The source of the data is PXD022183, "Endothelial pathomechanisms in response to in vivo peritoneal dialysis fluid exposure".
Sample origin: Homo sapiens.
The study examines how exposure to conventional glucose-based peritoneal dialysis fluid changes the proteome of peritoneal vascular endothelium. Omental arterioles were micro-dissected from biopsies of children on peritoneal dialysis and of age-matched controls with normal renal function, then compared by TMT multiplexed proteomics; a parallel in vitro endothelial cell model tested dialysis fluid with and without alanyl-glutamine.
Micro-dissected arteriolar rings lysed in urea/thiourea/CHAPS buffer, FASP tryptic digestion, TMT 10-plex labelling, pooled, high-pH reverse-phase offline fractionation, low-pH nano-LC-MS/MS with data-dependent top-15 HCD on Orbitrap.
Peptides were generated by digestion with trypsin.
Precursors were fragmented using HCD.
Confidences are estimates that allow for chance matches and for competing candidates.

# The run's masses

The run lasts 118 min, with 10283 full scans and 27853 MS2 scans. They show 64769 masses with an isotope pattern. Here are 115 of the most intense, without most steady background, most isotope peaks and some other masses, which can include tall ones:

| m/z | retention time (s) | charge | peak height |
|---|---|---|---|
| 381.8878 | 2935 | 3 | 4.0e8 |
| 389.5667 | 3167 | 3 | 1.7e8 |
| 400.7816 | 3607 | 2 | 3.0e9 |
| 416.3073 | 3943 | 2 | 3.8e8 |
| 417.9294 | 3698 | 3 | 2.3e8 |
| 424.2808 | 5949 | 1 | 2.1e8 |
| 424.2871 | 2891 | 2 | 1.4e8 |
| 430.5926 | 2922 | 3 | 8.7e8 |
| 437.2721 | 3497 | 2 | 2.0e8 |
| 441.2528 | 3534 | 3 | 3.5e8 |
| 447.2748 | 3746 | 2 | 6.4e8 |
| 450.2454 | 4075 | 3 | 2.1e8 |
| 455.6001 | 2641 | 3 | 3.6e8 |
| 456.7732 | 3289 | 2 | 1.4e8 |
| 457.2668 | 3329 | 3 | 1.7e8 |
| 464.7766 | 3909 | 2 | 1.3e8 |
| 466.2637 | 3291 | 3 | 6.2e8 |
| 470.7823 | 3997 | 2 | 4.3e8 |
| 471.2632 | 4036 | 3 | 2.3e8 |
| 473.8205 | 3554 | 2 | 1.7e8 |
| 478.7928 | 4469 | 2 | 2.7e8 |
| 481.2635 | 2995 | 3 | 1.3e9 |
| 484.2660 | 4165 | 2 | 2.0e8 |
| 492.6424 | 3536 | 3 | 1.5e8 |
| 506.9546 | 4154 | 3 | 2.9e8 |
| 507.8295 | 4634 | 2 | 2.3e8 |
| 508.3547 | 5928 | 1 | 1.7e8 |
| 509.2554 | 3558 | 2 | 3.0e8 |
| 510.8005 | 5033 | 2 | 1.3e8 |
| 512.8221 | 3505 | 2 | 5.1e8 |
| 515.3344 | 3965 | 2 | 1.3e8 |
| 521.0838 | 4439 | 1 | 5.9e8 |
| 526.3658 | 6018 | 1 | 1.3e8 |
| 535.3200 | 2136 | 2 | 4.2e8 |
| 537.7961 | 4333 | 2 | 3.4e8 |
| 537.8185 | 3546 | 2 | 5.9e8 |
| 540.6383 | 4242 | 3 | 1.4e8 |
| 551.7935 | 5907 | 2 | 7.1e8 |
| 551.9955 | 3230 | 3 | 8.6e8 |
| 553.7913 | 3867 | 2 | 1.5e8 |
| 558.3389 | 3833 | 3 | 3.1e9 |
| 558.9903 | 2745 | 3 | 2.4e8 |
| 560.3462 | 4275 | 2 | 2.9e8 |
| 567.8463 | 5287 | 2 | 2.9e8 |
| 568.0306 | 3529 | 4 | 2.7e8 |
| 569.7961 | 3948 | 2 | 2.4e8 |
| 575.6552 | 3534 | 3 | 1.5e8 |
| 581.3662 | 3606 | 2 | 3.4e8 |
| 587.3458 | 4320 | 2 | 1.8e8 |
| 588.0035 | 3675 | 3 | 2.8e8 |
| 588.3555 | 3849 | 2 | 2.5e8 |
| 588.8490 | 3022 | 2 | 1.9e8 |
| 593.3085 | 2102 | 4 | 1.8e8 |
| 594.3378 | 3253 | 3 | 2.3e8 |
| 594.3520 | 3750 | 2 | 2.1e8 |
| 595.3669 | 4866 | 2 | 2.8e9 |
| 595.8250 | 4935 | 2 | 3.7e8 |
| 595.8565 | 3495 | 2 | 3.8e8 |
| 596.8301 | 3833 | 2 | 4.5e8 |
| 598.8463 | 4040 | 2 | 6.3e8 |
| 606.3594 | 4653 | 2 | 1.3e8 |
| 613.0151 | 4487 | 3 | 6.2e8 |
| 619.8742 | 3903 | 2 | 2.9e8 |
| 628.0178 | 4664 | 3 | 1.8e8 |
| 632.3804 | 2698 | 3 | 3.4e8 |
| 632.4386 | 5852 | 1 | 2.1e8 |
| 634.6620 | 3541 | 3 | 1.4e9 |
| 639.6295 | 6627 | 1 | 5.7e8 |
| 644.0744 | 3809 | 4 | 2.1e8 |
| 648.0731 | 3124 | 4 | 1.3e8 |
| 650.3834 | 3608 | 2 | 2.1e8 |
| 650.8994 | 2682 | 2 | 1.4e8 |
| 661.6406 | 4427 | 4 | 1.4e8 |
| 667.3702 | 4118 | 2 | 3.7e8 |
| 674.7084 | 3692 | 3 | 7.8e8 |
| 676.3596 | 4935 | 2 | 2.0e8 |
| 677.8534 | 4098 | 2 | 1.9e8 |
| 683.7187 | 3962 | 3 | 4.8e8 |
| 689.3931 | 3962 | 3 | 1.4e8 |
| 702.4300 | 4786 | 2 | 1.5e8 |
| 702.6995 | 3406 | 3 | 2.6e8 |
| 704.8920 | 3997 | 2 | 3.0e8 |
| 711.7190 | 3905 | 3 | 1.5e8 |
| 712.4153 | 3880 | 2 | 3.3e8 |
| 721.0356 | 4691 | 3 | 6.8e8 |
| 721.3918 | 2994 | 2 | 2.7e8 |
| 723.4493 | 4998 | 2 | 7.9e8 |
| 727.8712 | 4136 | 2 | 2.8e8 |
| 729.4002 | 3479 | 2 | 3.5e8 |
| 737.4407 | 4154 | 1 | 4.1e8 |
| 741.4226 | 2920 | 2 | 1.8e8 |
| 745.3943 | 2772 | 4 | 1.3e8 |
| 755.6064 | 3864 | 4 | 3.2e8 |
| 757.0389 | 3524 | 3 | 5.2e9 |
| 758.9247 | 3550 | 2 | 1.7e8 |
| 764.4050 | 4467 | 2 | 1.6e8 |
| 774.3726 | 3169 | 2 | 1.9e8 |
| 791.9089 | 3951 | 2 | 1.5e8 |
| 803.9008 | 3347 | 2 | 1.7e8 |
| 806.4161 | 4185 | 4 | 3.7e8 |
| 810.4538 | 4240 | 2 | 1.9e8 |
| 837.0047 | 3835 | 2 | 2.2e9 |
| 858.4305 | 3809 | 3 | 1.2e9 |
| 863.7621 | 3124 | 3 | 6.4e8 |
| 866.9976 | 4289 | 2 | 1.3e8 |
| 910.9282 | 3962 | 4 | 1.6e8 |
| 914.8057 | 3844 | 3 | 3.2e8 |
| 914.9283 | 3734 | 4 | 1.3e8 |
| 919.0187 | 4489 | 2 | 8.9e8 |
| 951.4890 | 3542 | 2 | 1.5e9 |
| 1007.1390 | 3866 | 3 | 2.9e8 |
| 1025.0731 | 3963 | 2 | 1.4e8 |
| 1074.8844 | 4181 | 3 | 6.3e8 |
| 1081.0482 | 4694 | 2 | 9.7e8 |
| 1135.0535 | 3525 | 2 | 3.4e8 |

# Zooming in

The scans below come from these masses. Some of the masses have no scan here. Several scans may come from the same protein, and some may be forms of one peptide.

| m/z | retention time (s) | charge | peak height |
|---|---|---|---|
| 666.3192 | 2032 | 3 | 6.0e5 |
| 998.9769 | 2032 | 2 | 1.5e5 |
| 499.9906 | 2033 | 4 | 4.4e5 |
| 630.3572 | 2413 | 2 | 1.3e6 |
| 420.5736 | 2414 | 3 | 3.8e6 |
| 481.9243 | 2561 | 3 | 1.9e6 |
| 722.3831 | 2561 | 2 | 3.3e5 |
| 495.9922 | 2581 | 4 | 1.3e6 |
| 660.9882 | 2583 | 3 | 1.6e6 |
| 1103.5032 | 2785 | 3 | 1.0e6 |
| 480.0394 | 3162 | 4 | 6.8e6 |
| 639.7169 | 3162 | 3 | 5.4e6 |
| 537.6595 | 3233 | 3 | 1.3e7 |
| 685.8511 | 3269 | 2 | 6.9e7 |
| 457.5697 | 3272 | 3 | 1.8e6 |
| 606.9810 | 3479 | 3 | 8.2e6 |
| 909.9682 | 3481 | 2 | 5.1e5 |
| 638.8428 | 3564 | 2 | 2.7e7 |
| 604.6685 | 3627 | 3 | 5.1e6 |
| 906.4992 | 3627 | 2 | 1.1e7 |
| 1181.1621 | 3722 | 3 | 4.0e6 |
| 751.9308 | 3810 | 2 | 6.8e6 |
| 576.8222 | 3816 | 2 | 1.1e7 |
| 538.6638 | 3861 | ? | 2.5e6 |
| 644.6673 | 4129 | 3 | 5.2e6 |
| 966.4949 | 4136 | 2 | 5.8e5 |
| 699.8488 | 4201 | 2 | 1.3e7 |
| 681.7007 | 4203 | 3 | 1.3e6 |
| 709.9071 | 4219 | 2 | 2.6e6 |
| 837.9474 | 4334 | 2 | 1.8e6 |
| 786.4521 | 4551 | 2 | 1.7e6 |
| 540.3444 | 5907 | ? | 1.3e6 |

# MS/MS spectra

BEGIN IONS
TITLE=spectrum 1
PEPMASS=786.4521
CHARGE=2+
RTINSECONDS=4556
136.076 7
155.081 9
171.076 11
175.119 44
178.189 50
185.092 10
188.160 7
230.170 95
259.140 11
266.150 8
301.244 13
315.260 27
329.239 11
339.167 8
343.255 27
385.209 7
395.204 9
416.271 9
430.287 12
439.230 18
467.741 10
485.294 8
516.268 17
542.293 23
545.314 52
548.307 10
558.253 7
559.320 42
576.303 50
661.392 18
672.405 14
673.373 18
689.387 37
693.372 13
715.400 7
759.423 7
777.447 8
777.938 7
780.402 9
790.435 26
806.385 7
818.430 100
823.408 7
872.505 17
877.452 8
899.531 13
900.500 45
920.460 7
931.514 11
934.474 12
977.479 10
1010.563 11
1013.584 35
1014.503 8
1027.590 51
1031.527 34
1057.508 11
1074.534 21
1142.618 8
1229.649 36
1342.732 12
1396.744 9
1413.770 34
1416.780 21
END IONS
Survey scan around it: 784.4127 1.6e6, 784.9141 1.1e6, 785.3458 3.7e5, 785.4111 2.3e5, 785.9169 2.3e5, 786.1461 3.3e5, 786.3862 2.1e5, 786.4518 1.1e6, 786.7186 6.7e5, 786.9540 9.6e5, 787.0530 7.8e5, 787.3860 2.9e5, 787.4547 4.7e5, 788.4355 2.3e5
Peptide matches:
1. (tmt)-ISDQNIIPSVTR - 99%
Assignments: 175.119 [y1]; 230.170 [cleaved tag]; 259.140 [y2-NH3]; 315.260 [a1]; 343.255 [b1]; 385.209 [int. PSVT]; 430.287 [b2]; 542.293 [y5-NH3]; 545.314 [b3]; 559.320 [y5]; 672.405 [y6]; 673.373 [b4]; 777.447 [parent-H2O++]; 777.938 [parent-NH3++]; 872.505 [a6]; 899.531 [y8]; 900.500 [b6]; 1010.563 [y9-NH3]; 1013.584 [b7]; 1027.590 [y9]; 1142.618 [y10]; 1229.649 [y11]

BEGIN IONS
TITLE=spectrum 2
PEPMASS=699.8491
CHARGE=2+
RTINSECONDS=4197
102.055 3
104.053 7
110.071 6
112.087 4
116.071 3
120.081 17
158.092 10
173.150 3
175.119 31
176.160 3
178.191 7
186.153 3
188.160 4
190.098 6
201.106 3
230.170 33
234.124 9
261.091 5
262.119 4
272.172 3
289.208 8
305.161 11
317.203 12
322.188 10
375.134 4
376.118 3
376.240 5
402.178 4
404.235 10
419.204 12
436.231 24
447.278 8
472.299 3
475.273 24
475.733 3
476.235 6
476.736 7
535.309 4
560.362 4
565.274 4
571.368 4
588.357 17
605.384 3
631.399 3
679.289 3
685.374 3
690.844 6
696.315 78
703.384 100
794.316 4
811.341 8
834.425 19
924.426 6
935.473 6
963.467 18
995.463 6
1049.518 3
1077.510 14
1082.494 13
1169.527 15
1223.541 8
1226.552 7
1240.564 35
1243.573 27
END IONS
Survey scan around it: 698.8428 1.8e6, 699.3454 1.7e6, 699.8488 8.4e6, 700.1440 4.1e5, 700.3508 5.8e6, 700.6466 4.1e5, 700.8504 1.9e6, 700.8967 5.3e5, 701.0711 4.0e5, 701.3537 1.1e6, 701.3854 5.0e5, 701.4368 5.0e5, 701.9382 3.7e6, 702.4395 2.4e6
Peptide matches:
1. (tmt)-SSALDMENFR - 99%
Assignments: 102.055 [imm. E]; 104.053 [imm. M]; 112.087 [imm. R-NH3]; 120.081 [imm. F]; 158.092 [y1-NH3]; 175.119 [y1]; 230.170 [cleaved tag]; 234.124 [int. NF-CO]; 261.091 [int. ME]; 262.119 [int. NF]; 289.208 [a1]; 305.161 [y2-NH3]; 317.203 [b1]; 322.188 [y2]; 375.134 [int. MEN]; 376.118 [int. DME]; 376.240 [a2]; 404.235 [b2]; 419.204 [y3-NH3]; 436.231 [y3]; 447.278 [a3]; 475.273 [b3]; 560.362 [a4]; 565.274 [y4]; 588.357 [b4]; 679.289 [y5-NH3]; 685.374 [b5-H2O]; 690.844 [parent-H2O++]; 696.315 [y5]; 703.384 [b5]; 794.316 [y6-NH3]; 811.341 [y6]; 834.425 [b6]; 924.426 [y7]; 935.473 [a7]; 963.467 [b7]; 995.463 [y8]; 1049.518 [a8]; 1077.510 [b8]; 1082.494 [y9]

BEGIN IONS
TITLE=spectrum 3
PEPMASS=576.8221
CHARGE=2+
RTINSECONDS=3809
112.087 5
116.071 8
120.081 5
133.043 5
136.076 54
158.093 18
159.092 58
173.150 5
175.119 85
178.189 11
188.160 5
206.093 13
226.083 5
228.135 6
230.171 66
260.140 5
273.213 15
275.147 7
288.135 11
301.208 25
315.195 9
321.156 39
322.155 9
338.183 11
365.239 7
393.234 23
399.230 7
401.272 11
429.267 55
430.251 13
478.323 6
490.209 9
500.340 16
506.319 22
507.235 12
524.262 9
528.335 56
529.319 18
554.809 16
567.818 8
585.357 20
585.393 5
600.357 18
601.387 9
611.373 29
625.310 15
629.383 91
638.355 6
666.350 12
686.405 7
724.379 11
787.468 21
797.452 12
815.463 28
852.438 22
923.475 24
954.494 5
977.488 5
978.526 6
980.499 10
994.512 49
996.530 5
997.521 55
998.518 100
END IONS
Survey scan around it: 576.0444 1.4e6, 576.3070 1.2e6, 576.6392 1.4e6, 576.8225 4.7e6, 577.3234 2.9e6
Peptide matches:
1. (tmt)-AQVTWYR - 99%
Assignments: 112.087 [imm. R-NH3]; 136.076 [imm. Y]; 158.093 [y1-NH3]; 159.092 [imm. W]; 175.119 [y1]; 228.135 [int. QV]; 230.171 [cleaved tag]; 260.140 [int. TW-CO]; 273.213 [a1]; 288.135 [int. TW]; 301.208 [b1]; 321.156 [y2-NH3]; 338.183 [y2]; 401.272 [a2]; 429.267 [b2]; 500.340 [a3]; 507.235 [y3-NH3]; 524.262 [y3]; 528.335 [b3]; 567.818 [parent-H2O++]; 601.387 [a4]; 611.373 [b4-H2O]; 625.310 [y4]; 629.383 [b4]; 724.379 [y5]; 787.468 [a5]; 797.452 [b5-H2O]; 815.463 [b5]; 852.438 [y6]; 978.526 [b6]

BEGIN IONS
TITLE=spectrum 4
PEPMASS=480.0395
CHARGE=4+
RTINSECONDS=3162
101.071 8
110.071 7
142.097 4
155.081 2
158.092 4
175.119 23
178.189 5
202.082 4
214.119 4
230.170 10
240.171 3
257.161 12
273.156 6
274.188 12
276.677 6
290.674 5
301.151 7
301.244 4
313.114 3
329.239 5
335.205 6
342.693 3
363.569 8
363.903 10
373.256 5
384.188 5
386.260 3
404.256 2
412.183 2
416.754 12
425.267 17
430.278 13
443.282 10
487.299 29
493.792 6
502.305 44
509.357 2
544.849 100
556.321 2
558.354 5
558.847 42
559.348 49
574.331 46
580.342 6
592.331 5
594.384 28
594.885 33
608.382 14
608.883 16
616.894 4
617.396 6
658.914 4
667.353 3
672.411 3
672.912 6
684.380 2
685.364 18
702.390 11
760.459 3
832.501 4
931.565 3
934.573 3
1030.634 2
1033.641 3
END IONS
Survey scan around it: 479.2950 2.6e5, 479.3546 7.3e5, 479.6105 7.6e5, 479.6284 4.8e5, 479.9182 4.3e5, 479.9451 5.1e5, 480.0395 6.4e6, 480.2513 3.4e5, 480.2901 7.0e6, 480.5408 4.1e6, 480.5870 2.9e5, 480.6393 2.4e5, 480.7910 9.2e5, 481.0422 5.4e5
Peptide matches:
1. (tmt)-VGGHLRPGIVQSGGVVR - 99%
Assignments: 101.071 [imm. Q]; 110.071 [imm. H]; 155.081 [int. PG]; 158.092 [y1-NH3]; 175.119 [y1]; 202.082 [int. SGG]; 214.119 [int. GGV]; 230.170 [cleaved tag]; 257.161 [y2-NH3]; 274.188 [y2]; 290.674 [b4++]; 301.151 [int. SGGV]; 301.244 [a1]; 329.239 [b1]; 335.205 [b8+++]; 342.693 [y7-H2O++]; 373.256 [y3]; 386.260 [b2]; 416.754 [b6-NH3++]; 425.267 [b6++]; 430.278 [y4]; 443.282 [b3]; 487.299 [y5]; 493.792 [b8-NH3++]; 502.305 [b8++]; 556.321 [y6-H2O]; 558.847 [b9++]; 559.348 [b9++ isotope]; 574.331 [y6]; 580.342 [b4]; 608.382 [b10++]; 608.883 [b10++ isotope]; 672.411 [b11++]; 684.380 [y7-H2O]; 685.364 [y7-NH3]; 702.390 [y7]; 832.501 [b6-NH3]

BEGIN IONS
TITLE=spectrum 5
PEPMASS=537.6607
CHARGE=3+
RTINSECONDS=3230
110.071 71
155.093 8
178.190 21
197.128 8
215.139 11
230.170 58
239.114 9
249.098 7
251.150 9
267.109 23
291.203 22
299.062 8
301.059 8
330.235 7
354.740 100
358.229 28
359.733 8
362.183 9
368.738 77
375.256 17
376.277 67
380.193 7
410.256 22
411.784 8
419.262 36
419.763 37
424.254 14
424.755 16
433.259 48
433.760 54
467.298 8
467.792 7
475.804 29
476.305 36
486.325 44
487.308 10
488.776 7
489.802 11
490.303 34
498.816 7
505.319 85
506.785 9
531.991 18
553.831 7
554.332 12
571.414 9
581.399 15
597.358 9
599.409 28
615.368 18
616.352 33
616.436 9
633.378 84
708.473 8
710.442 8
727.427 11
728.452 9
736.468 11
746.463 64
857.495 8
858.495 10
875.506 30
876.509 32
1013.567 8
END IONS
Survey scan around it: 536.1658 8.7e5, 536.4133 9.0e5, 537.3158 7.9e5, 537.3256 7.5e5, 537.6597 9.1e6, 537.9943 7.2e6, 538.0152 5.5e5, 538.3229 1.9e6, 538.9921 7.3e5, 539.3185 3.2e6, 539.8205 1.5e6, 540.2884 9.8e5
Peptide matches:
1. QK(tmt)LHELQEK(tmt) - 95%
Assignments: 110.071 [imm. H]; 230.170 [cleaved tag]; 239.114 [int. HE-CO]; 249.098 [int. HE-H2O]; 251.150 [int. LH]; 267.109 [int. HE]; 291.203 [b3-H2O++]; 359.733 [b4-H2O++]; 362.183 [int. LHE-H2O]; 368.738 [b4++]; 376.277 [y1]; 380.193 [int. LHE]; 424.254 [b5-H2O++]; 433.259 [b5++]; 486.325 [b2]; 487.308 [y2-H2O]; 489.802 [b6++]; 505.319 [y2]; 506.785 [y6++]; 553.831 [b7++]; 571.414 [a3]; 581.399 [b3-H2O]; 599.409 [b3]; 615.368 [y3-H2O]; 616.352 [y3-NH3]; 633.378 [y3]; 708.473 [a4]; 728.452 [y4-H2O]; 736.468 [b4]; 746.463 [y4]; 857.495 [y5-H2O]; 875.506 [y5]; 876.509 [y5 isotope]

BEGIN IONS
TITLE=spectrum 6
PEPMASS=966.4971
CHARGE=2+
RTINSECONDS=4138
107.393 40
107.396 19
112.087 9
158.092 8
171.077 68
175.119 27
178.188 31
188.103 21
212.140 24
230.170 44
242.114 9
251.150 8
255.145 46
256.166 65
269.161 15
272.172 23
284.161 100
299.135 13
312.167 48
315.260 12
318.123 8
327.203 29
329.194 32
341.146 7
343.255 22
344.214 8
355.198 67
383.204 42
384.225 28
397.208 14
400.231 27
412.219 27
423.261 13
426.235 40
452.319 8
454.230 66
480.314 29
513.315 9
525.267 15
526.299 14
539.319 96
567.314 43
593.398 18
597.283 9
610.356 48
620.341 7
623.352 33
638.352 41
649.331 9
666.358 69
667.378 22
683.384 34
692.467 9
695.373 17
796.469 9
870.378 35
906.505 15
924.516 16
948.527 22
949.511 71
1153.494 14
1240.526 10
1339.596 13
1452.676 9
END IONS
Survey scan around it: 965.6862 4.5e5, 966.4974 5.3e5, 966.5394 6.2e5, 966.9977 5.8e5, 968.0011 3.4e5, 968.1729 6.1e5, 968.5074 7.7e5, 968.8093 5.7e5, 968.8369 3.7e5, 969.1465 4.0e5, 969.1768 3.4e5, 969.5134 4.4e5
Peptide matches:
1. (tmt)-LHLVSPADSGEYVC(cam)R - 90%
Assignments: 112.087 [imm. R-NH3]; 158.092 [y1-NH3]; 175.119 [y1]; 230.170 [cleaved tag]; 315.260 [a1]; 318.123 [y2-NH3]; 343.255 [b1]; 452.319 [a2]; 480.314 [b2]; 593.398 [b3]; 597.283 [y4]; 692.467 [b4]; 870.378 [y7]; 1153.494 [y10]; 1240.526 [y11]; 1339.596 [y12]; 1452.676 [y13]

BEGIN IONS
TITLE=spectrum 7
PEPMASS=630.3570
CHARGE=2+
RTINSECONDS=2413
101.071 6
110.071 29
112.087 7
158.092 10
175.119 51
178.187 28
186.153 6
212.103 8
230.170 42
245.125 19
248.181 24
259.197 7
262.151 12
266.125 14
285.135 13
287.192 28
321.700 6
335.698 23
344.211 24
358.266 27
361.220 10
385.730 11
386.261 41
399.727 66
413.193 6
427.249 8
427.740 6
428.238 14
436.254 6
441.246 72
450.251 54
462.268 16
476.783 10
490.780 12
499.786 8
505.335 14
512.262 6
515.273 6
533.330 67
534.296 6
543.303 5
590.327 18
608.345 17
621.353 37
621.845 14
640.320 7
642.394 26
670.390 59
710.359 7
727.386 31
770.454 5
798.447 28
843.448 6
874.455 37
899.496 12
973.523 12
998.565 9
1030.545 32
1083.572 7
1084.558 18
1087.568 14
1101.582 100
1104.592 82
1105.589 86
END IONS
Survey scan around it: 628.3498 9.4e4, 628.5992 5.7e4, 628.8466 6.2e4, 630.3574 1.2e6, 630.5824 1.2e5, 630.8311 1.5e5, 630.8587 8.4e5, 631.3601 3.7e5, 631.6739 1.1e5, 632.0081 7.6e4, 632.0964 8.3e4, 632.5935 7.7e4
Peptide matches:
1. (tmt)-GVFHQTVSR - 99%
Assignments: 101.071 [imm. Q]; 110.071 [imm. H]; 112.087 [imm. R-NH3]; 158.092 [y1-NH3]; 175.119 [y1]; 230.170 [cleaved tag]; 245.125 [y2-NH3]; 259.197 [a1]; 262.151 [y2]; 266.125 [int. HQ]; 285.135 [int. FH]; 287.192 [b1]; 335.698 [b4++]; 358.266 [a2]; 361.220 [y3]; 386.261 [b2]; 399.727 [b5++]; 413.193 [int. FHQ]; 441.246 [b6-H2O++]; 450.251 [b6++]; 462.268 [y4]; 490.780 [b7-H2O++]; 499.786 [b7++]; 505.335 [a3]; 512.262 [int. VFHQ]; 533.330 [b3]; 534.296 [b8-H2O++]; 543.303 [b8++]; 590.327 [y5]; 621.353 [parent-H2O++]; 621.845 [parent-NH3++]; 642.394 [a4]; 670.390 [b4]; 710.359 [y6-NH3]; 727.386 [y6]; 770.454 [a5]; 798.447 [b5]; 874.455 [y7]; 899.496 [b6]; 973.523 [y8]; 998.565 [b7]

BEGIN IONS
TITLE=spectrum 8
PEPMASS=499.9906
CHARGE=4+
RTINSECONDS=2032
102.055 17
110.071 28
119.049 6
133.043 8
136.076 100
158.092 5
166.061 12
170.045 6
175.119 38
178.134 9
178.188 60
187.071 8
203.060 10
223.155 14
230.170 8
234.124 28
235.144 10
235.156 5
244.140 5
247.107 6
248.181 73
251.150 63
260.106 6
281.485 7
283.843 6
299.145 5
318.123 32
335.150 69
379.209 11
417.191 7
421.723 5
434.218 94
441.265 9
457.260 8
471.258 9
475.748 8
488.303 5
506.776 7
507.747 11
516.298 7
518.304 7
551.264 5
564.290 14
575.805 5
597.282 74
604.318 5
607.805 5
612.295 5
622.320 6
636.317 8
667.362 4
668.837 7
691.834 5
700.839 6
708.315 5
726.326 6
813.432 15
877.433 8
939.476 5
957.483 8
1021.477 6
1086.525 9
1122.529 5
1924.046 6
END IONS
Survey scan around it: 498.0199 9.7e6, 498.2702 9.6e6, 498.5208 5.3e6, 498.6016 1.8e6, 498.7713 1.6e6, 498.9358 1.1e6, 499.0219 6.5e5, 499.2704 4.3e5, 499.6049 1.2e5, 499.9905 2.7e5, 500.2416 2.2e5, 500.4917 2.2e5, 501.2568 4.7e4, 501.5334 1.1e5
Peptide matches:
1. (tmt)-LHQM(ox)SVADSGEYVC(cam)R - 99%
Assignments: 102.055 [imm. E]; 110.071 [imm. H]; 133.043 [imm. C(cam)]; 136.076 [imm. Y]; 158.092 [y1-NH3]; 175.119 [y1]; 187.071 [int. AD]; 230.170 [cleaved tag]; 260.106 [int. VC(cam)]; 299.145 [y4++]; 318.123 [y2-NH3]; 335.150 [y2]; 417.191 [y3-NH3]; 421.723 [b5++]; 434.218 [y3]; 471.258 [b6++]; 506.776 [b7++]; 564.290 [b8++]; 597.282 [y4]; 607.805 [b9++]; 636.317 [b10++]; 691.834 [b11-H2O++]; 700.839 [b11++]; 708.315 [y5-H2O]; 726.326 [y5]

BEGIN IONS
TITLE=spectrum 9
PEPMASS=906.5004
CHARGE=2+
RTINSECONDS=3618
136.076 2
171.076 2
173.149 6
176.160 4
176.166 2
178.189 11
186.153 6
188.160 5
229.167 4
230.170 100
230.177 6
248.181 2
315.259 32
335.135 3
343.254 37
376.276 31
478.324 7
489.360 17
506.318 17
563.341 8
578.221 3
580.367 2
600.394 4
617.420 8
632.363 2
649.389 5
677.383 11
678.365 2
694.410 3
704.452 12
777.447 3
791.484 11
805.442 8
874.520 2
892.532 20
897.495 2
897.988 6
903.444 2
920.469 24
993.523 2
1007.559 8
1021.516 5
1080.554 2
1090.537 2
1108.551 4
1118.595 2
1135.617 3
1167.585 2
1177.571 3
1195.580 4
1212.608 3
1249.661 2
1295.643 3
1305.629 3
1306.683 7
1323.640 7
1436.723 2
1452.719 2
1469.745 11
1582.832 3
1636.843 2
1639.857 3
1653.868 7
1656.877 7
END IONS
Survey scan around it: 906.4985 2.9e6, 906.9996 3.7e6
Peptide matches:
1. (tmt)-IYGNQDTSSQLK(tmt) - 99%
Assignments: 136.076 [imm. Y]; 230.170 [cleaved tag]; 315.259 [a1]; 335.135 [int. YGN]; 343.254 [b1]; 376.276 [y1]; 478.324 [a2]; 489.360 [y2]; 506.318 [b2]; 563.341 [b3]; 600.394 [y3-NH3]; 617.420 [y3]; 649.389 [a4]; 677.383 [b4]; 704.452 [y4]; 777.447 [a5]; 791.484 [y5]; 805.442 [b5]; 874.520 [y6-H2O]; 892.532 [y6]; 897.495 [parent-H2O++]; 897.988 [parent-NH3++]; 903.444 [b6-NH3]; 920.469 [b6]; 993.523 [a7]; 1007.559 [y7]; 1021.516 [b7]; 1080.554 [a8]; 1090.537 [b8-H2O]; 1108.551 [b8]; 1118.595 [y8-NH3]; 1135.617 [y8]; 1167.585 [a9]; 1177.571 [b9-H2O]; 1195.580 [b9]; 1249.661 [y9]; 1295.643 [a10]; 1305.629 [b10-H2O]; 1306.683 [y10]; 1323.640 [b10]; 1436.723 [b11]; 1452.719 [y11-NH3]; 1469.745 [y11]

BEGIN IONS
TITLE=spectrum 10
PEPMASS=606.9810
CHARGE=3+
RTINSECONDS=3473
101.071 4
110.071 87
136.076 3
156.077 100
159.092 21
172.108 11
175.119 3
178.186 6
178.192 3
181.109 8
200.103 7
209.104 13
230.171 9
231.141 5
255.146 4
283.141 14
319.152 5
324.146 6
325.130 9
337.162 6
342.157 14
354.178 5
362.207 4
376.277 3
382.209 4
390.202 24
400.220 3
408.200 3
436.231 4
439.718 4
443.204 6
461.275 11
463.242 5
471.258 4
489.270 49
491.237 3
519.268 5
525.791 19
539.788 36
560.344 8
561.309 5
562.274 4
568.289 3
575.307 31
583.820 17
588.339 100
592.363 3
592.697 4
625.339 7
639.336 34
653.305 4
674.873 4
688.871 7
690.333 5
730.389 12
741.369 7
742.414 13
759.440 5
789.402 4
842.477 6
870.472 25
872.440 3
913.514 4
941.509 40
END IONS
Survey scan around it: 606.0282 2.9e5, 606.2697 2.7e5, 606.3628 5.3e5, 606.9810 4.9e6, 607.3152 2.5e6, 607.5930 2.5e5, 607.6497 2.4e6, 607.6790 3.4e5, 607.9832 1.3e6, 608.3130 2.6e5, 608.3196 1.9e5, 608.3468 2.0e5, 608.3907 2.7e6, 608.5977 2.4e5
Peptide matches:
1. (tmt)-C(cam)VVPGQAHAQVTWH - 99%
Assignments: 101.071 [imm. Q]; 110.071 [imm. H]; 156.077 [y1]; 159.092 [imm. W]; 172.108 [int. QA-CO]; 181.109 [int. AH-CO]; 200.103 [int. QA]; 209.104 [int. AH]; 230.171 [cleaved tag]; 283.141 [int. PGQ]; 324.146 [y2-H2O]; 337.162 [int. QAH]; 342.157 [y2]; 354.178 [int. PGQA]; 362.207 [a1]; 382.209 [int. VPGQ]; 390.202 [b1]; 400.220 [int. AQVT]; 408.200 [int. QAHA]; 436.231 [int. HAQV]; 439.718 [y7++]; 443.204 [y3]; 461.275 [a2]; 471.258 [b2-H2O]; 489.270 [b2]; 491.237 [int. PGQAH]; 539.788 [b8++]; 560.344 [a3]; 562.274 [int. PGQAHA]; 575.307 [b9++]; 588.339 [b3]; 639.336 [b10++]; 653.305 [y5-NH3]; 688.871 [b11++]; 730.389 [b12-H2O++]; 741.369 [y6]; 742.414 [b5]; 842.477 [a6]; 870.472 [b6]; 913.514 [a7]; 941.509 [b7]

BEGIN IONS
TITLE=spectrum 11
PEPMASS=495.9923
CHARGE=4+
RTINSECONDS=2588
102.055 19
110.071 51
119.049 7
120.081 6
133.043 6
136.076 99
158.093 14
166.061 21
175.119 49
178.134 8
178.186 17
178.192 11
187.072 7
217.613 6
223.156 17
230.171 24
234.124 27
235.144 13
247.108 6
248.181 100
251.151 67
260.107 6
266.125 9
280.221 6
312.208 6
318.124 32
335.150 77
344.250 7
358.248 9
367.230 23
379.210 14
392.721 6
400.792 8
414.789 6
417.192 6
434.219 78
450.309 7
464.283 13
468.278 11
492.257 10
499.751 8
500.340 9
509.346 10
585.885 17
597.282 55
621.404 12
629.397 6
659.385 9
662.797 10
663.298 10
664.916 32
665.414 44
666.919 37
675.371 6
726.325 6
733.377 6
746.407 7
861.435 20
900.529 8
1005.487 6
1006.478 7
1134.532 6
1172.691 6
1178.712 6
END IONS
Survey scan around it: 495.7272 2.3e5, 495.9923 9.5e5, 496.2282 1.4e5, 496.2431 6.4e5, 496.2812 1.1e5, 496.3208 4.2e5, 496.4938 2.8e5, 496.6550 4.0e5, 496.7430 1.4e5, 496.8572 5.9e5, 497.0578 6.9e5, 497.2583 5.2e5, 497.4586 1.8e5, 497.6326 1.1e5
Compared with scan 8, this peptide measures about 15.99 Da lighter. The peaks in common include that scan's y1, y2, y3, y4 and y5.
Peptide matches:
1. (tmt)-LHQMSVADSGEYVC(cam)R - 90%
Assignments: 102.055 [imm. E]; 110.071 [imm. H]; 133.043 [imm. C(cam)]; 136.076 [imm. Y]; 158.093 [y1-NH3]; 175.119 [y1]; 217.613 [y3++]; 230.171 [cleaved tag]; 318.124 [y2-NH3]; 335.150 [y2]; 417.192 [y3-NH3]; 434.219 [y3]; 597.282 [y4]; 726.325 [y5]

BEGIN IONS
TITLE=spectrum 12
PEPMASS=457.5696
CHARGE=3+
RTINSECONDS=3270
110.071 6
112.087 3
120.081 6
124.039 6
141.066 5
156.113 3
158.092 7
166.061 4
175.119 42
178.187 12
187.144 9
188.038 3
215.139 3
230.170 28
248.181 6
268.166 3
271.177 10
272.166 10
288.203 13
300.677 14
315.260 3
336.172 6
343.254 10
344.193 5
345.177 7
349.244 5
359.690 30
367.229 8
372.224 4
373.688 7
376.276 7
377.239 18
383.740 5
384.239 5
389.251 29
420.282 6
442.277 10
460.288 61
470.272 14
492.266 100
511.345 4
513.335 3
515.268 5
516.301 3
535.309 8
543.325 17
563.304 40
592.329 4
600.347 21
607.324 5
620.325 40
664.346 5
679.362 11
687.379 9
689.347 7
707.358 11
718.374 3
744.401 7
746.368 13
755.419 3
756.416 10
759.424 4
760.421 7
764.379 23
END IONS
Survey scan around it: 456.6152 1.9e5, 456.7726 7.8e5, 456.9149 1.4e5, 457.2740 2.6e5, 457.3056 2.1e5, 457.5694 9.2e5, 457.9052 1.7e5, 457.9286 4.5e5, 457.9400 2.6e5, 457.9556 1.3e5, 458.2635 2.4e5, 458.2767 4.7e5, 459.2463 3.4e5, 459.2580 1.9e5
Peptide matches:
1. (tmt)-FDAGSGM(ox)ATIR - 99%
Assignments: 112.087 [imm. R-NH3]; 120.081 [imm. F]; 158.092 [y1-NH3]; 175.119 [y1]; 187.144 [int. TI-CO]; 215.139 [int. TI]; 230.170 [cleaved tag]; 271.177 [y2-NH3]; 288.203 [y2]; 349.244 [a1]; 372.224 [y3-NH3]; 377.239 [b1]; 389.251 [y3]; 442.277 [y4-H2O]; 460.288 [y4]; 492.266 [b2]; 535.309 [a3]; 543.325 [y5-CH4SO]; 563.304 [b3]; 592.329 [a4]; 600.347 [y6-CH4SO]; 607.324 [y5]; 620.325 [b4]; 664.346 [y6]; 679.362 [a5]; 687.379 [y7-CH4SO]; 689.347 [b5-H2O]; 707.358 [b5]; 744.401 [y8-CH4SO]; 746.368 [b6-H2O]; 764.379 [b6]

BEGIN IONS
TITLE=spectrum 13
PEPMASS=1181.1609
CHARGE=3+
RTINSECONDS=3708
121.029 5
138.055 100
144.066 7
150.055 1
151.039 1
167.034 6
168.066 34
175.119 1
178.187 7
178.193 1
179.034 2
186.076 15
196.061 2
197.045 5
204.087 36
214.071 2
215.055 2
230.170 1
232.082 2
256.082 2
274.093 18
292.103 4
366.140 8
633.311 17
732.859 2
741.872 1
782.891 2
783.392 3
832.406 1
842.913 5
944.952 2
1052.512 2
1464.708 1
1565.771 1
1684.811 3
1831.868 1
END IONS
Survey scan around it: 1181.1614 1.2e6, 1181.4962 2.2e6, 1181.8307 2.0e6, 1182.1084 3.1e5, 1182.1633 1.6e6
Peptide matches: unknown

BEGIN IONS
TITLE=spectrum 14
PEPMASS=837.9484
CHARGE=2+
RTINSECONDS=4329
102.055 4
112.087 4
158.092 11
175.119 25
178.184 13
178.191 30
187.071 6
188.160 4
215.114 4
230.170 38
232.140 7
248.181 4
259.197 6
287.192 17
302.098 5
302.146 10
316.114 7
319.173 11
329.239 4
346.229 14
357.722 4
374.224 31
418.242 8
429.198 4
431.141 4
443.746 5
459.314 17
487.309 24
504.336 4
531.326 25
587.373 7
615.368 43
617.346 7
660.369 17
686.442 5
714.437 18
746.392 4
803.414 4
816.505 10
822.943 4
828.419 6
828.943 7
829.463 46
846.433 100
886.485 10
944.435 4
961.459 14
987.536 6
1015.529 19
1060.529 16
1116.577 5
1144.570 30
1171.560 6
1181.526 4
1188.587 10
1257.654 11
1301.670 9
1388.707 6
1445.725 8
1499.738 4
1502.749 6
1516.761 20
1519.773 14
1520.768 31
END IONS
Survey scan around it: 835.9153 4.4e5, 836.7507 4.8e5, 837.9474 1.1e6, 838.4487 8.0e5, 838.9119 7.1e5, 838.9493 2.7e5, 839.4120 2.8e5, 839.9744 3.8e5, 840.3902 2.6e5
Peptide matches:
1. (tmt)-GSIQVDGEELVSGR - 99%
Assignments: 102.055 [imm. E]; 112.087 [imm. R-NH3]; 158.092 [y1-NH3]; 175.119 [y1]; 187.071 [int. GE]; 215.114 [y2-NH3]; 230.170 [cleaved tag]; 232.140 [y2]; 259.197 [a1]; 287.192 [b1]; 302.098 [int. DGE]; 302.146 [y3-NH3]; 316.114 [int. GEE]; 319.173 [y3]; 346.229 [a2]; 374.224 [b2]; 418.242 [y4]; 429.198 [int. GEEL]; 431.141 [int. DGEE]; 459.314 [a3]; 487.309 [b3]; 531.326 [y5]; 587.373 [a4]; 615.368 [b4]; 660.369 [y6]; 686.442 [a5]; 714.437 [b5]; 828.419 [y8-H2O]; 828.943 [parent-H2O++]; 829.463 [b6]; 846.433 [y8]; 886.485 [b7]; 944.435 [y9-NH3]; 961.459 [y9]; 987.536 [a8]; 1015.529 [b8]; 1060.529 [y10]; 1116.577 [a9]; 1144.570 [b9]; 1171.560 [y11-NH3]; 1188.587 [y11]; 1257.654 [b10]; 1301.670 [y12]; 1388.707 [y13]

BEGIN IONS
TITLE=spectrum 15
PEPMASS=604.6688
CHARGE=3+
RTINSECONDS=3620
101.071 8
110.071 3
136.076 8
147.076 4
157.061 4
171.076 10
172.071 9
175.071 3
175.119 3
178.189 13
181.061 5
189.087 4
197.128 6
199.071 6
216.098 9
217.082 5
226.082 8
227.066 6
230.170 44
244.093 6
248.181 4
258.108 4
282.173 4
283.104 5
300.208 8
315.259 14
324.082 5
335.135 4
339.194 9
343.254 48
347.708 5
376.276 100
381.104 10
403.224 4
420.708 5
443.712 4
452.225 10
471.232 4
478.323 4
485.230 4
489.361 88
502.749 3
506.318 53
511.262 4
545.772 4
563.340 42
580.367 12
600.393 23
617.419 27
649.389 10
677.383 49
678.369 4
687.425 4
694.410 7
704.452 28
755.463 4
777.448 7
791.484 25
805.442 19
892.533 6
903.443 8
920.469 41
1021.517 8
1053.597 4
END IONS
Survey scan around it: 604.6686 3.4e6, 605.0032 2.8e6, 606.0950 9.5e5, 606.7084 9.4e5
The same neutral mass as scan 9, at another charge and at about the same time. The peaks in common include scan 9's b6, b7, y1, y2, y3, y4, y5 and y6.
Peptide matches:
1. (tmt)-IYGNQDTSSQLK(tmt) - 99%
Assignments: 101.071 [imm. Q]; 136.076 [imm. Y]; 147.076 [int. SS-CO]; 157.061 [int. SS-H2O]; 171.076 [int. TS-H2O]; 172.071 [int. GN]; 175.071 [int. SS]; 189.087 [int. TS]; 199.071 [int. DT-H2O]; 216.098 [int. SQ]; 217.082 [int. DT]; 230.170 [cleaved tag]; 244.093 [int. QD]; 315.259 [a1]; 335.135 [int. YGN]; 343.254 [b1]; 376.276 [y1]; 478.323 [a2]; 489.361 [y2]; 506.318 [b2]; 563.340 [b3]; 600.393 [y3-NH3]; 617.419 [y3]; 649.389 [a4]; 677.383 [b4]; 687.425 [y4-NH3]; 704.452 [y4]; 777.448 [a5]; 791.484 [y5]; 805.442 [b5]; 892.533 [y6]; 903.443 [b6-NH3]; 920.469 [b6]; 1021.517 [b7]

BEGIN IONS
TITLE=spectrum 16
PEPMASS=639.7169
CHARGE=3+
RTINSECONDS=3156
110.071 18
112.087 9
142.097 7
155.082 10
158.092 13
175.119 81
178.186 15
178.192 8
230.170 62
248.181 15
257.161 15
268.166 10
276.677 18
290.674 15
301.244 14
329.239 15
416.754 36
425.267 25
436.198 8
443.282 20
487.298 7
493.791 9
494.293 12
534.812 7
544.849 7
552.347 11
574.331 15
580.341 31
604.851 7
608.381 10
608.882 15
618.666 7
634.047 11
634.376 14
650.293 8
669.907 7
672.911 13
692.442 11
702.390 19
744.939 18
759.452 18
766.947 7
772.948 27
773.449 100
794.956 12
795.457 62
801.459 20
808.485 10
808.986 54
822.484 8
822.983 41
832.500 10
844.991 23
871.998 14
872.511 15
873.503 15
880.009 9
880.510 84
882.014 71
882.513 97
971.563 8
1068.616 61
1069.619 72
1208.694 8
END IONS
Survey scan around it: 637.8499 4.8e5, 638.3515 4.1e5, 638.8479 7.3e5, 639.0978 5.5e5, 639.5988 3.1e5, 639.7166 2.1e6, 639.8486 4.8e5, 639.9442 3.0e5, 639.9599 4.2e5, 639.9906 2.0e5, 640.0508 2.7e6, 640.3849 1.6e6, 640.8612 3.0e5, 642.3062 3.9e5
The same neutral mass as scan 4, in a different charge state and at about the same time. Recurring here: scan 4's b4, b4++, b6++, b10++, y1, y5, y6 and y7.
Peptide matches:
1. (tmt)-VGGHLRPGIVQSGGVVR - 99%
Assignments: 110.071 [imm. H]; 112.087 [imm. R-NH3]; 158.092 [y1-NH3]; 175.119 [y1]; 230.170 [cleaved tag]; 257.161 [y2-NH3]; 268.166 [int. PGI]; 290.674 [b4++]; 301.244 [a1]; 329.239 [b1]; 416.754 [b6-NH3++]; 425.267 [b6++]; 443.282 [b3]; 487.298 [y5]; 493.791 [b8-NH3++]; 534.812 [y11++]; 552.347 [a4]; 574.331 [y6]; 580.341 [b4]; 608.381 [b10++]; 608.882 [b10++ isotope]; 634.047 [parent-NH3+++]; 634.376 [parent-NH3+++ isotope]; 702.390 [y7]; 772.948 [b14++]; 794.956 [y16++]; 801.459 [y8]; 822.484 [b15++]; 832.500 [b6-NH3]; 971.563 [y10]; 1068.616 [y11]; 1069.619 [y11 isotope]

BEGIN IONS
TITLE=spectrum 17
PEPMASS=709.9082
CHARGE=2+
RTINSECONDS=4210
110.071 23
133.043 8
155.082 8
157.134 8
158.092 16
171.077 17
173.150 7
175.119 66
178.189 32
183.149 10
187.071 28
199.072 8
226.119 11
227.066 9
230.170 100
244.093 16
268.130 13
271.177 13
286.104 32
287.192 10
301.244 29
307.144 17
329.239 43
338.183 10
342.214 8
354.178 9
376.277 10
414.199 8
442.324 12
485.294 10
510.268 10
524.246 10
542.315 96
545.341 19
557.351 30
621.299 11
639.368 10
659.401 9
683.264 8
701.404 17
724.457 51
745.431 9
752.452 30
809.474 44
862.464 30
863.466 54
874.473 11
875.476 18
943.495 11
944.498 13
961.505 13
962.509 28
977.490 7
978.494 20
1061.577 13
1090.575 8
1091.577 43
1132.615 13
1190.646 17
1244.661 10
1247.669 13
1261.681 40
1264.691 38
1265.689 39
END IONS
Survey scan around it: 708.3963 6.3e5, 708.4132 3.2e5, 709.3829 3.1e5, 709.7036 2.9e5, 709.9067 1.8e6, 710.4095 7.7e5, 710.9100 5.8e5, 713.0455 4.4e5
Peptide matches:
1. (tmt)-VLDTSESVALR - 99%
Assignments: 158.092 [y1-NH3]; 175.119 [y1]; 230.170 [cleaved tag]; 271.177 [y2-NH3]; 301.244 [a1]; 329.239 [b1]; 342.214 [y3-NH3]; 442.324 [b2]; 545.341 [y5]; 557.351 [b3]; 745.431 [b5]; 862.464 [y8]; 874.473 [b6]; 943.495 [b7-H2O]; 961.505 [b7]; 977.490 [y9]; 1090.575 [y10]

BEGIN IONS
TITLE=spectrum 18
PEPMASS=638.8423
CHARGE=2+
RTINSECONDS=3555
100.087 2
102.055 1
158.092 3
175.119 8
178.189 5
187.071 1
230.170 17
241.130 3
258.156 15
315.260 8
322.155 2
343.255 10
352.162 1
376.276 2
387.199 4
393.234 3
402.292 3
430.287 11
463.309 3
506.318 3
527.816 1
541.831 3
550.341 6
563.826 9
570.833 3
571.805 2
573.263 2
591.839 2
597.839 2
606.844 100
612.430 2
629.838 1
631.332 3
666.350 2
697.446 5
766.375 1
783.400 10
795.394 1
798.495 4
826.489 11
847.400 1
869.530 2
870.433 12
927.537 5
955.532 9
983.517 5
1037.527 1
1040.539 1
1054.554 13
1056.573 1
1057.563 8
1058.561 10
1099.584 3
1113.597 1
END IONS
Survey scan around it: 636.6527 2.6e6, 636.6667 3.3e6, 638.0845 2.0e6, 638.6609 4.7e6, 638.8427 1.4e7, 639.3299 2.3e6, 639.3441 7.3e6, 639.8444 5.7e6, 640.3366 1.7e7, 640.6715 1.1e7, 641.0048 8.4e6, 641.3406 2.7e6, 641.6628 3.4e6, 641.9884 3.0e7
Peptide matches:
1. (tmt)-LSPLGEEM(ox)R - 99%
Assignments: 102.055 [imm. E]; 158.092 [y1-NH3]; 175.119 [y1]; 230.170 [cleaved tag]; 258.156 [y2-CH4SO]; 315.260 [a1]; 322.155 [y2]; 343.255 [b1]; 387.199 [y3-CH4SO]; 402.292 [a2]; 430.287 [b2]; 573.263 [y5-CH4SO]; 606.844 [parent-CH4SO++]; 629.838 [parent-H2O++]; 697.446 [b5]; 783.400 [y7-CH4SO]; 798.495 [a6]; 826.489 [b6]; 847.400 [y7]; 870.433 [y8-CH4SO]; 927.537 [a7]; 955.532 [b7]

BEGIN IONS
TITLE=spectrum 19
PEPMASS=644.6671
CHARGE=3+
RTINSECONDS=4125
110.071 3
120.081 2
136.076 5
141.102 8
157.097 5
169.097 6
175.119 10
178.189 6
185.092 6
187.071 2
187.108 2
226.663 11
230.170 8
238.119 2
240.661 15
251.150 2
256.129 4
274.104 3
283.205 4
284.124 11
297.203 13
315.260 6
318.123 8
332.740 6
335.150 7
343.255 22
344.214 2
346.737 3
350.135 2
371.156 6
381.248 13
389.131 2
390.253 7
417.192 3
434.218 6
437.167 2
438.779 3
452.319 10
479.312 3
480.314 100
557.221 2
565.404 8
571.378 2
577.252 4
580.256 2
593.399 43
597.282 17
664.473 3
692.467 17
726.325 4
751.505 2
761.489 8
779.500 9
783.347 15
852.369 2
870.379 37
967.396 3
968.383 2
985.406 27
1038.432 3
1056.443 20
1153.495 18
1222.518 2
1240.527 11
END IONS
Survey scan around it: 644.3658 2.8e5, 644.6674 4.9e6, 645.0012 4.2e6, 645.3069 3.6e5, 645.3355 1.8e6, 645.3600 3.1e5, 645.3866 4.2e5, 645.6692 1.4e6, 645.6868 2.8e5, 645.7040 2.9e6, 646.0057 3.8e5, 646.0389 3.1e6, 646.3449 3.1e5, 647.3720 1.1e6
The same neutral mass as scan 6, in a different charge state and at about the same time. Shared peaks include that scan's b2, b3, b4, y1, y4, y7, y10 and y11.
Peptide matches:
1. (tmt)-LHLVSPADSGEYVC(cam)R - 99%
Assignments: 110.071 [imm. H]; 136.076 [imm. Y]; 141.102 [int. PA-CO]; 157.097 [int. SP-CO]; 169.097 [int. PA]; 175.119 [y1]; 185.092 [int. SP]; 187.071 [int. AD]; 187.108 [int. VS]; 230.170 [cleaved tag]; 238.119 [int. SPA-H2O]; 240.661 [b2++]; 251.150 [int. HL]; 256.129 [int. SPA]; 274.104 [int. ADS]; 284.124 [int. PAD]; 297.203 [b3++]; 315.260 [a1]; 318.123 [y2-NH3]; 335.150 [y2]; 343.255 [b1]; 346.737 [b4++]; 350.135 [int. GEY]; 371.156 [int. SPAD]; 381.248 [b5-H2O++]; 389.131 [int. DSGE]; 390.253 [b5++]; 417.192 [y3-NH3]; 434.218 [y3]; 437.167 [int. SGEY]; 438.779 [b6++]; 452.319 [a2]; 480.314 [b2]; 557.221 [int. PADSGE]; 565.404 [a3]; 577.252 [y10++]; 580.256 [y4-NH3]; 593.399 [b3]; 597.282 [y4]; 664.473 [a4]; 692.467 [b4]; 726.325 [y5]; 751.505 [a5]; 761.489 [b5-H2O]; 779.500 [b5]; 783.347 [y6]; 852.369 [y7-H2O]; 870.379 [y7]; 967.396 [y8-H2O]; 968.383 [y8-NH3]; 985.406 [y8]; 1038.432 [y9-H2O]; 1056.443 [y9]; 1153.495 [y10]; 1222.518 [y11-H2O]; 1240.527 [y11]

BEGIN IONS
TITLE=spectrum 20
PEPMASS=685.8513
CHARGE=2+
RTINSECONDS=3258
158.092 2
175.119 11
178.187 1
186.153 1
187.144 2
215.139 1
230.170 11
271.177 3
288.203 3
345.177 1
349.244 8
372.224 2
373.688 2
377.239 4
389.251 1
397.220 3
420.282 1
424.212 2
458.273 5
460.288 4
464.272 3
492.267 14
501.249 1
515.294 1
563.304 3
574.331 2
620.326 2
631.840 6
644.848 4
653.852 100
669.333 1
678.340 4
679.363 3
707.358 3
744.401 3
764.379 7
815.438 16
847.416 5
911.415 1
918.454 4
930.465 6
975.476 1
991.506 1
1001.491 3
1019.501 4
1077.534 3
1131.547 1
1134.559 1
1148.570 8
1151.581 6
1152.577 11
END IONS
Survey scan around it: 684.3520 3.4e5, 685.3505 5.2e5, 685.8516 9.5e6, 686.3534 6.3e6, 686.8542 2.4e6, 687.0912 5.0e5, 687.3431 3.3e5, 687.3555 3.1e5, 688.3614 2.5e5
The same neutral mass as scan 12, at another charge and at about the same time. Recurring here: scan 12's b3, b4, b5, b6, y1, y2, y3 and y4.
Peptide matches:
1. (tmt)-FDAGSGM(ox)ATIR - 99%
Assignments: 158.092 [y1-NH3]; 175.119 [y1]; 230.170 [cleaved tag]; 271.177 [y2-NH3]; 288.203 [y2]; 349.244 [a1]; 372.224 [y3-NH3]; 377.239 [b1]; 389.251 [y3]; 460.288 [y4]; 464.272 [a2]; 492.267 [b2]; 563.304 [b3]; 620.326 [b4]; 653.852 [parent-CH4SO++]; 679.363 [a5]; 707.358 [b5]; 744.401 [y8-CH4SO]; 764.379 [b6]; 815.438 [y9-CH4SO]; 847.416 [b7-CH4SO]; 911.415 [b7]; 918.454 [b8-CH4SO]; 930.465 [y10-CH4SO]; 1019.501 [b9-CH4SO]

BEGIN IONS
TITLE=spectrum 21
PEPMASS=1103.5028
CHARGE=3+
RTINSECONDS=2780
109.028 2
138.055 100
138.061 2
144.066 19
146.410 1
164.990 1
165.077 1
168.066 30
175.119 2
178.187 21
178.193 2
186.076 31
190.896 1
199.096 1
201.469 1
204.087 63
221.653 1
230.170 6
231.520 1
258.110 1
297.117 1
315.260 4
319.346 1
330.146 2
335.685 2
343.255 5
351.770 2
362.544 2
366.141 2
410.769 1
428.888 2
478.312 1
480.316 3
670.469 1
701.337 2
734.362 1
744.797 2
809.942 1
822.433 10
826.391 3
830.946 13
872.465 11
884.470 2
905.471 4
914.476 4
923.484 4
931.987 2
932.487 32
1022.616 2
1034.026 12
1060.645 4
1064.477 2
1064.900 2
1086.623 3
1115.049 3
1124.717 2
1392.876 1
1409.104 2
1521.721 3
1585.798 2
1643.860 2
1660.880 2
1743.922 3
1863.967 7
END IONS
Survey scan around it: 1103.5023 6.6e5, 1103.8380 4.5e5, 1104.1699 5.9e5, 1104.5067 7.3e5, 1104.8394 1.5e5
Peptide matches: unidentified

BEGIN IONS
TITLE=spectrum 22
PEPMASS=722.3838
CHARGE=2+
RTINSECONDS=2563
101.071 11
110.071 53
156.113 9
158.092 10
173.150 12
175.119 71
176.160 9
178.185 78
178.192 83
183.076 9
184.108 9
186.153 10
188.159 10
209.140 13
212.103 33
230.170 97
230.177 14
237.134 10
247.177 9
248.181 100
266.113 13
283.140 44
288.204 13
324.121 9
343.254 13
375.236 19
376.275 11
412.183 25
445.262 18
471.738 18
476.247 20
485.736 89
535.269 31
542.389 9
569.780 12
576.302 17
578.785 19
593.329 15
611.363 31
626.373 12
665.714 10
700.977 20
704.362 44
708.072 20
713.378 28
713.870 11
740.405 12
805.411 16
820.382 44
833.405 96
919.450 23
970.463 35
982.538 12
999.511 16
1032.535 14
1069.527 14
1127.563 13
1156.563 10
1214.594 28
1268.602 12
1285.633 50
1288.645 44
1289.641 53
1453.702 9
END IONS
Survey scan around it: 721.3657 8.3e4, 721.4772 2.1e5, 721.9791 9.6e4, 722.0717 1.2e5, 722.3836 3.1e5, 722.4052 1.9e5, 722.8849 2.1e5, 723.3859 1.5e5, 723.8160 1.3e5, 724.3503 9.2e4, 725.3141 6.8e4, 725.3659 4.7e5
Peptide matches:
1. (tmt)-SQMQEHVSLR - 99%
Assignments: 101.071 [imm. Q]; 110.071 [imm. H]; 158.092 [y1-NH3]; 175.119 [y1]; 230.170 [cleaved tag]; 288.204 [y2]; 375.236 [y3]; 445.262 [b2]; 485.736 [b6++]; 535.269 [b7++]; 569.780 [b8-H2O++]; 576.302 [b3]; 578.785 [b8++]; 611.363 [y5]; 704.362 [b4]; 713.378 [parent-H2O++]; 713.870 [parent-NH3++]; 740.405 [y6]; 805.411 [a5]; 833.405 [b5]; 970.463 [b6]; 999.511 [y8]; 1069.527 [b7]; 1127.563 [y9]; 1156.563 [b8]

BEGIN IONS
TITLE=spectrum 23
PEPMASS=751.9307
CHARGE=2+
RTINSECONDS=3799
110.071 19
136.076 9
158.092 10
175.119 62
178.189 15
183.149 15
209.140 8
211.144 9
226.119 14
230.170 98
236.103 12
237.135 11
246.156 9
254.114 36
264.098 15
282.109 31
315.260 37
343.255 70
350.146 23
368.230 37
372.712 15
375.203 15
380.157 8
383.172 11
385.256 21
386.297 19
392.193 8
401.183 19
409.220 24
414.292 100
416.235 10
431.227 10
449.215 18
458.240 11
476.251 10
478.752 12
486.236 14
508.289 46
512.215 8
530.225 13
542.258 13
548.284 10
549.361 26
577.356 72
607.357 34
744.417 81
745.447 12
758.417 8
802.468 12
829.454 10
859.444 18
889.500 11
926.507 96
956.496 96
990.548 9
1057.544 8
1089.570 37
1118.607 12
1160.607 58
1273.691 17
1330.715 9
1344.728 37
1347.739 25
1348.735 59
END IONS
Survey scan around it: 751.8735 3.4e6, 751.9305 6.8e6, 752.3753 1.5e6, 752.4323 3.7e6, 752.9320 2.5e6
Peptide matches:
1. (tmt)-LAYPAGSTQPIR - 99%
Assignments: 136.076 [imm. Y]; 158.092 [y1-NH3]; 175.119 [y1]; 183.149 [int. PI-CO]; 211.144 [int. PI]; 226.119 [int. QP]; 230.170 [cleaved tag]; 315.260 [a1]; 343.255 [b1]; 368.230 [y3-NH3]; 385.256 [y3]; 386.297 [a2]; 414.292 [b2]; 542.258 [int. PAGSTQ]; 549.361 [a3]; 577.356 [b3]; 745.447 [b5]; 758.417 [y7]; 802.468 [b6]; 829.454 [y8]; 889.500 [b7]; 926.507 [y9]; 990.548 [b8]; 1089.570 [y10]; 1118.607 [b9]; 1160.607 [y11]

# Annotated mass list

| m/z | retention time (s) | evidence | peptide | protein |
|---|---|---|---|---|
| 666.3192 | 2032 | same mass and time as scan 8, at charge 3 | (tmt)-LHQM(ox)SVADSGEYVC(cam)R | HSPG2 |
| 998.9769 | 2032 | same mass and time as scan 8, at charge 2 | (tmt)-LHQM(ox)SVADSGEYVC(cam)R | HSPG2 |
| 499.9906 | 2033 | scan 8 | (tmt)-LHQM(ox)SVADSGEYVC(cam)R | HSPG2 |
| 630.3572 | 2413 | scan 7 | (tmt)-GVFHQTVSR | COL6A1 |
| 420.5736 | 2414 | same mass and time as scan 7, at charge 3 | (tmt)-GVFHQTVSR | COL6A1 |
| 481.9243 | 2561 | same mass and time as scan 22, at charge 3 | (tmt)-SQMQEHVSLR | COL6A1 |
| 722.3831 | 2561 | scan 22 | (tmt)-SQMQEHVSLR | COL6A1 |
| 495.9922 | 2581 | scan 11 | (tmt)-LHQMSVADSGEYVC(cam)R | HSPG2 |
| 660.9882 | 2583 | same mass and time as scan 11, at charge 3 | (tmt)-LHQMSVADSGEYVC(cam)R | HSPG2 |
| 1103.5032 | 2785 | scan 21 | unassigned | - |
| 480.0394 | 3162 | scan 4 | (tmt)-VGGHLRPGIVQSGGVVR | HSPG2 |
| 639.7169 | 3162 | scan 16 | (tmt)-VGGHLRPGIVQSGGVVR | HSPG2 |
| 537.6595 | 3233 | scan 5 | QK(tmt)LHELQEK(tmt) | APOA1 |
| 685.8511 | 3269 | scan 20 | (tmt)-FDAGSGM(ox)ATIR | HSPG2 |
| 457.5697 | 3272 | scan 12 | (tmt)-FDAGSGM(ox)ATIR | HSPG2 |
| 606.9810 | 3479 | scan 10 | (tmt)-C(cam)VVPGQAHAQVTWH | HSPG2 |
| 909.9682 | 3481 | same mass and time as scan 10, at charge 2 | (tmt)-C(cam)VVPGQAHAQVTWH | HSPG2 |
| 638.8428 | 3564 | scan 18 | (tmt)-LSPLGEEM(ox)R | APOA1 |
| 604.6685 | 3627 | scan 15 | (tmt)-IYGNQDTSSQLK(tmt) | ITIH2 |
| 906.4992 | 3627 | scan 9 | (tmt)-IYGNQDTSSQLK(tmt) | ITIH2 |
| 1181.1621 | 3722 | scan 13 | unassigned | - |
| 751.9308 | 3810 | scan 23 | (tmt)-LAYPAGSTQPIR | HSPG2 |
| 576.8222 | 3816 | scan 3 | (tmt)-AQVTWYR | HSPG2 |
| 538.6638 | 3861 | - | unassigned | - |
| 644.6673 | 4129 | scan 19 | (tmt)-LHLVSPADSGEYVC(cam)R | HSPG2 |
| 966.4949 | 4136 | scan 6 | (tmt)-LHLVSPADSGEYVC(cam)R | HSPG2 |
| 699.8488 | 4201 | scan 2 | (tmt)-SSALDMENFR | ITIH2 |
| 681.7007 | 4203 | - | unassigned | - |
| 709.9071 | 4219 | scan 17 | (tmt)-VLDTSESVALR | COL6A1 |
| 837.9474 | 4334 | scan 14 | (tmt)-GSIQVDGEELVSGR | HSPG2 |
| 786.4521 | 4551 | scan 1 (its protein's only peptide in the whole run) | (tmt)-ISDQNIIPSVTR | GIGYF2 (rests on one peptide) |
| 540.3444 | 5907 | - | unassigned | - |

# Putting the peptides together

- Scans 2, 9 and 15: 2 peptides of Inter-alpha-trypsin inhibitor heavy chain H2 (ITIH2, P19823). These scans cover residues 157-166 and 476-487 of its 946 residues.
- Scans 3, 4, 6, 8, 10, 11, 12, 14, 16, 19, 20 and 23: 8 peptides of Basement membrane-specific heparan sulfate proteoglycan core protein (HSPG2, P98160). These scans cover residues 2080-2086, 2173-2186, 2333-2344, 2683-2697, 2978-2992, 3525-3541, 3737-3747 and 4305-4318 of its 4391 residues.
- Scans 5 and 18: 2 peptides of Apolipoprotein A-I (APOA1, P02647). These scans cover residues 156-173 of its 267 residues.
- Scans 7, 17 and 22: 3 peptides of Collagen alpha-1(VI) chain (COL6A1, P12109). These scans cover residues 41-51, 668-677 and 1015-1023 of its 1028 residues.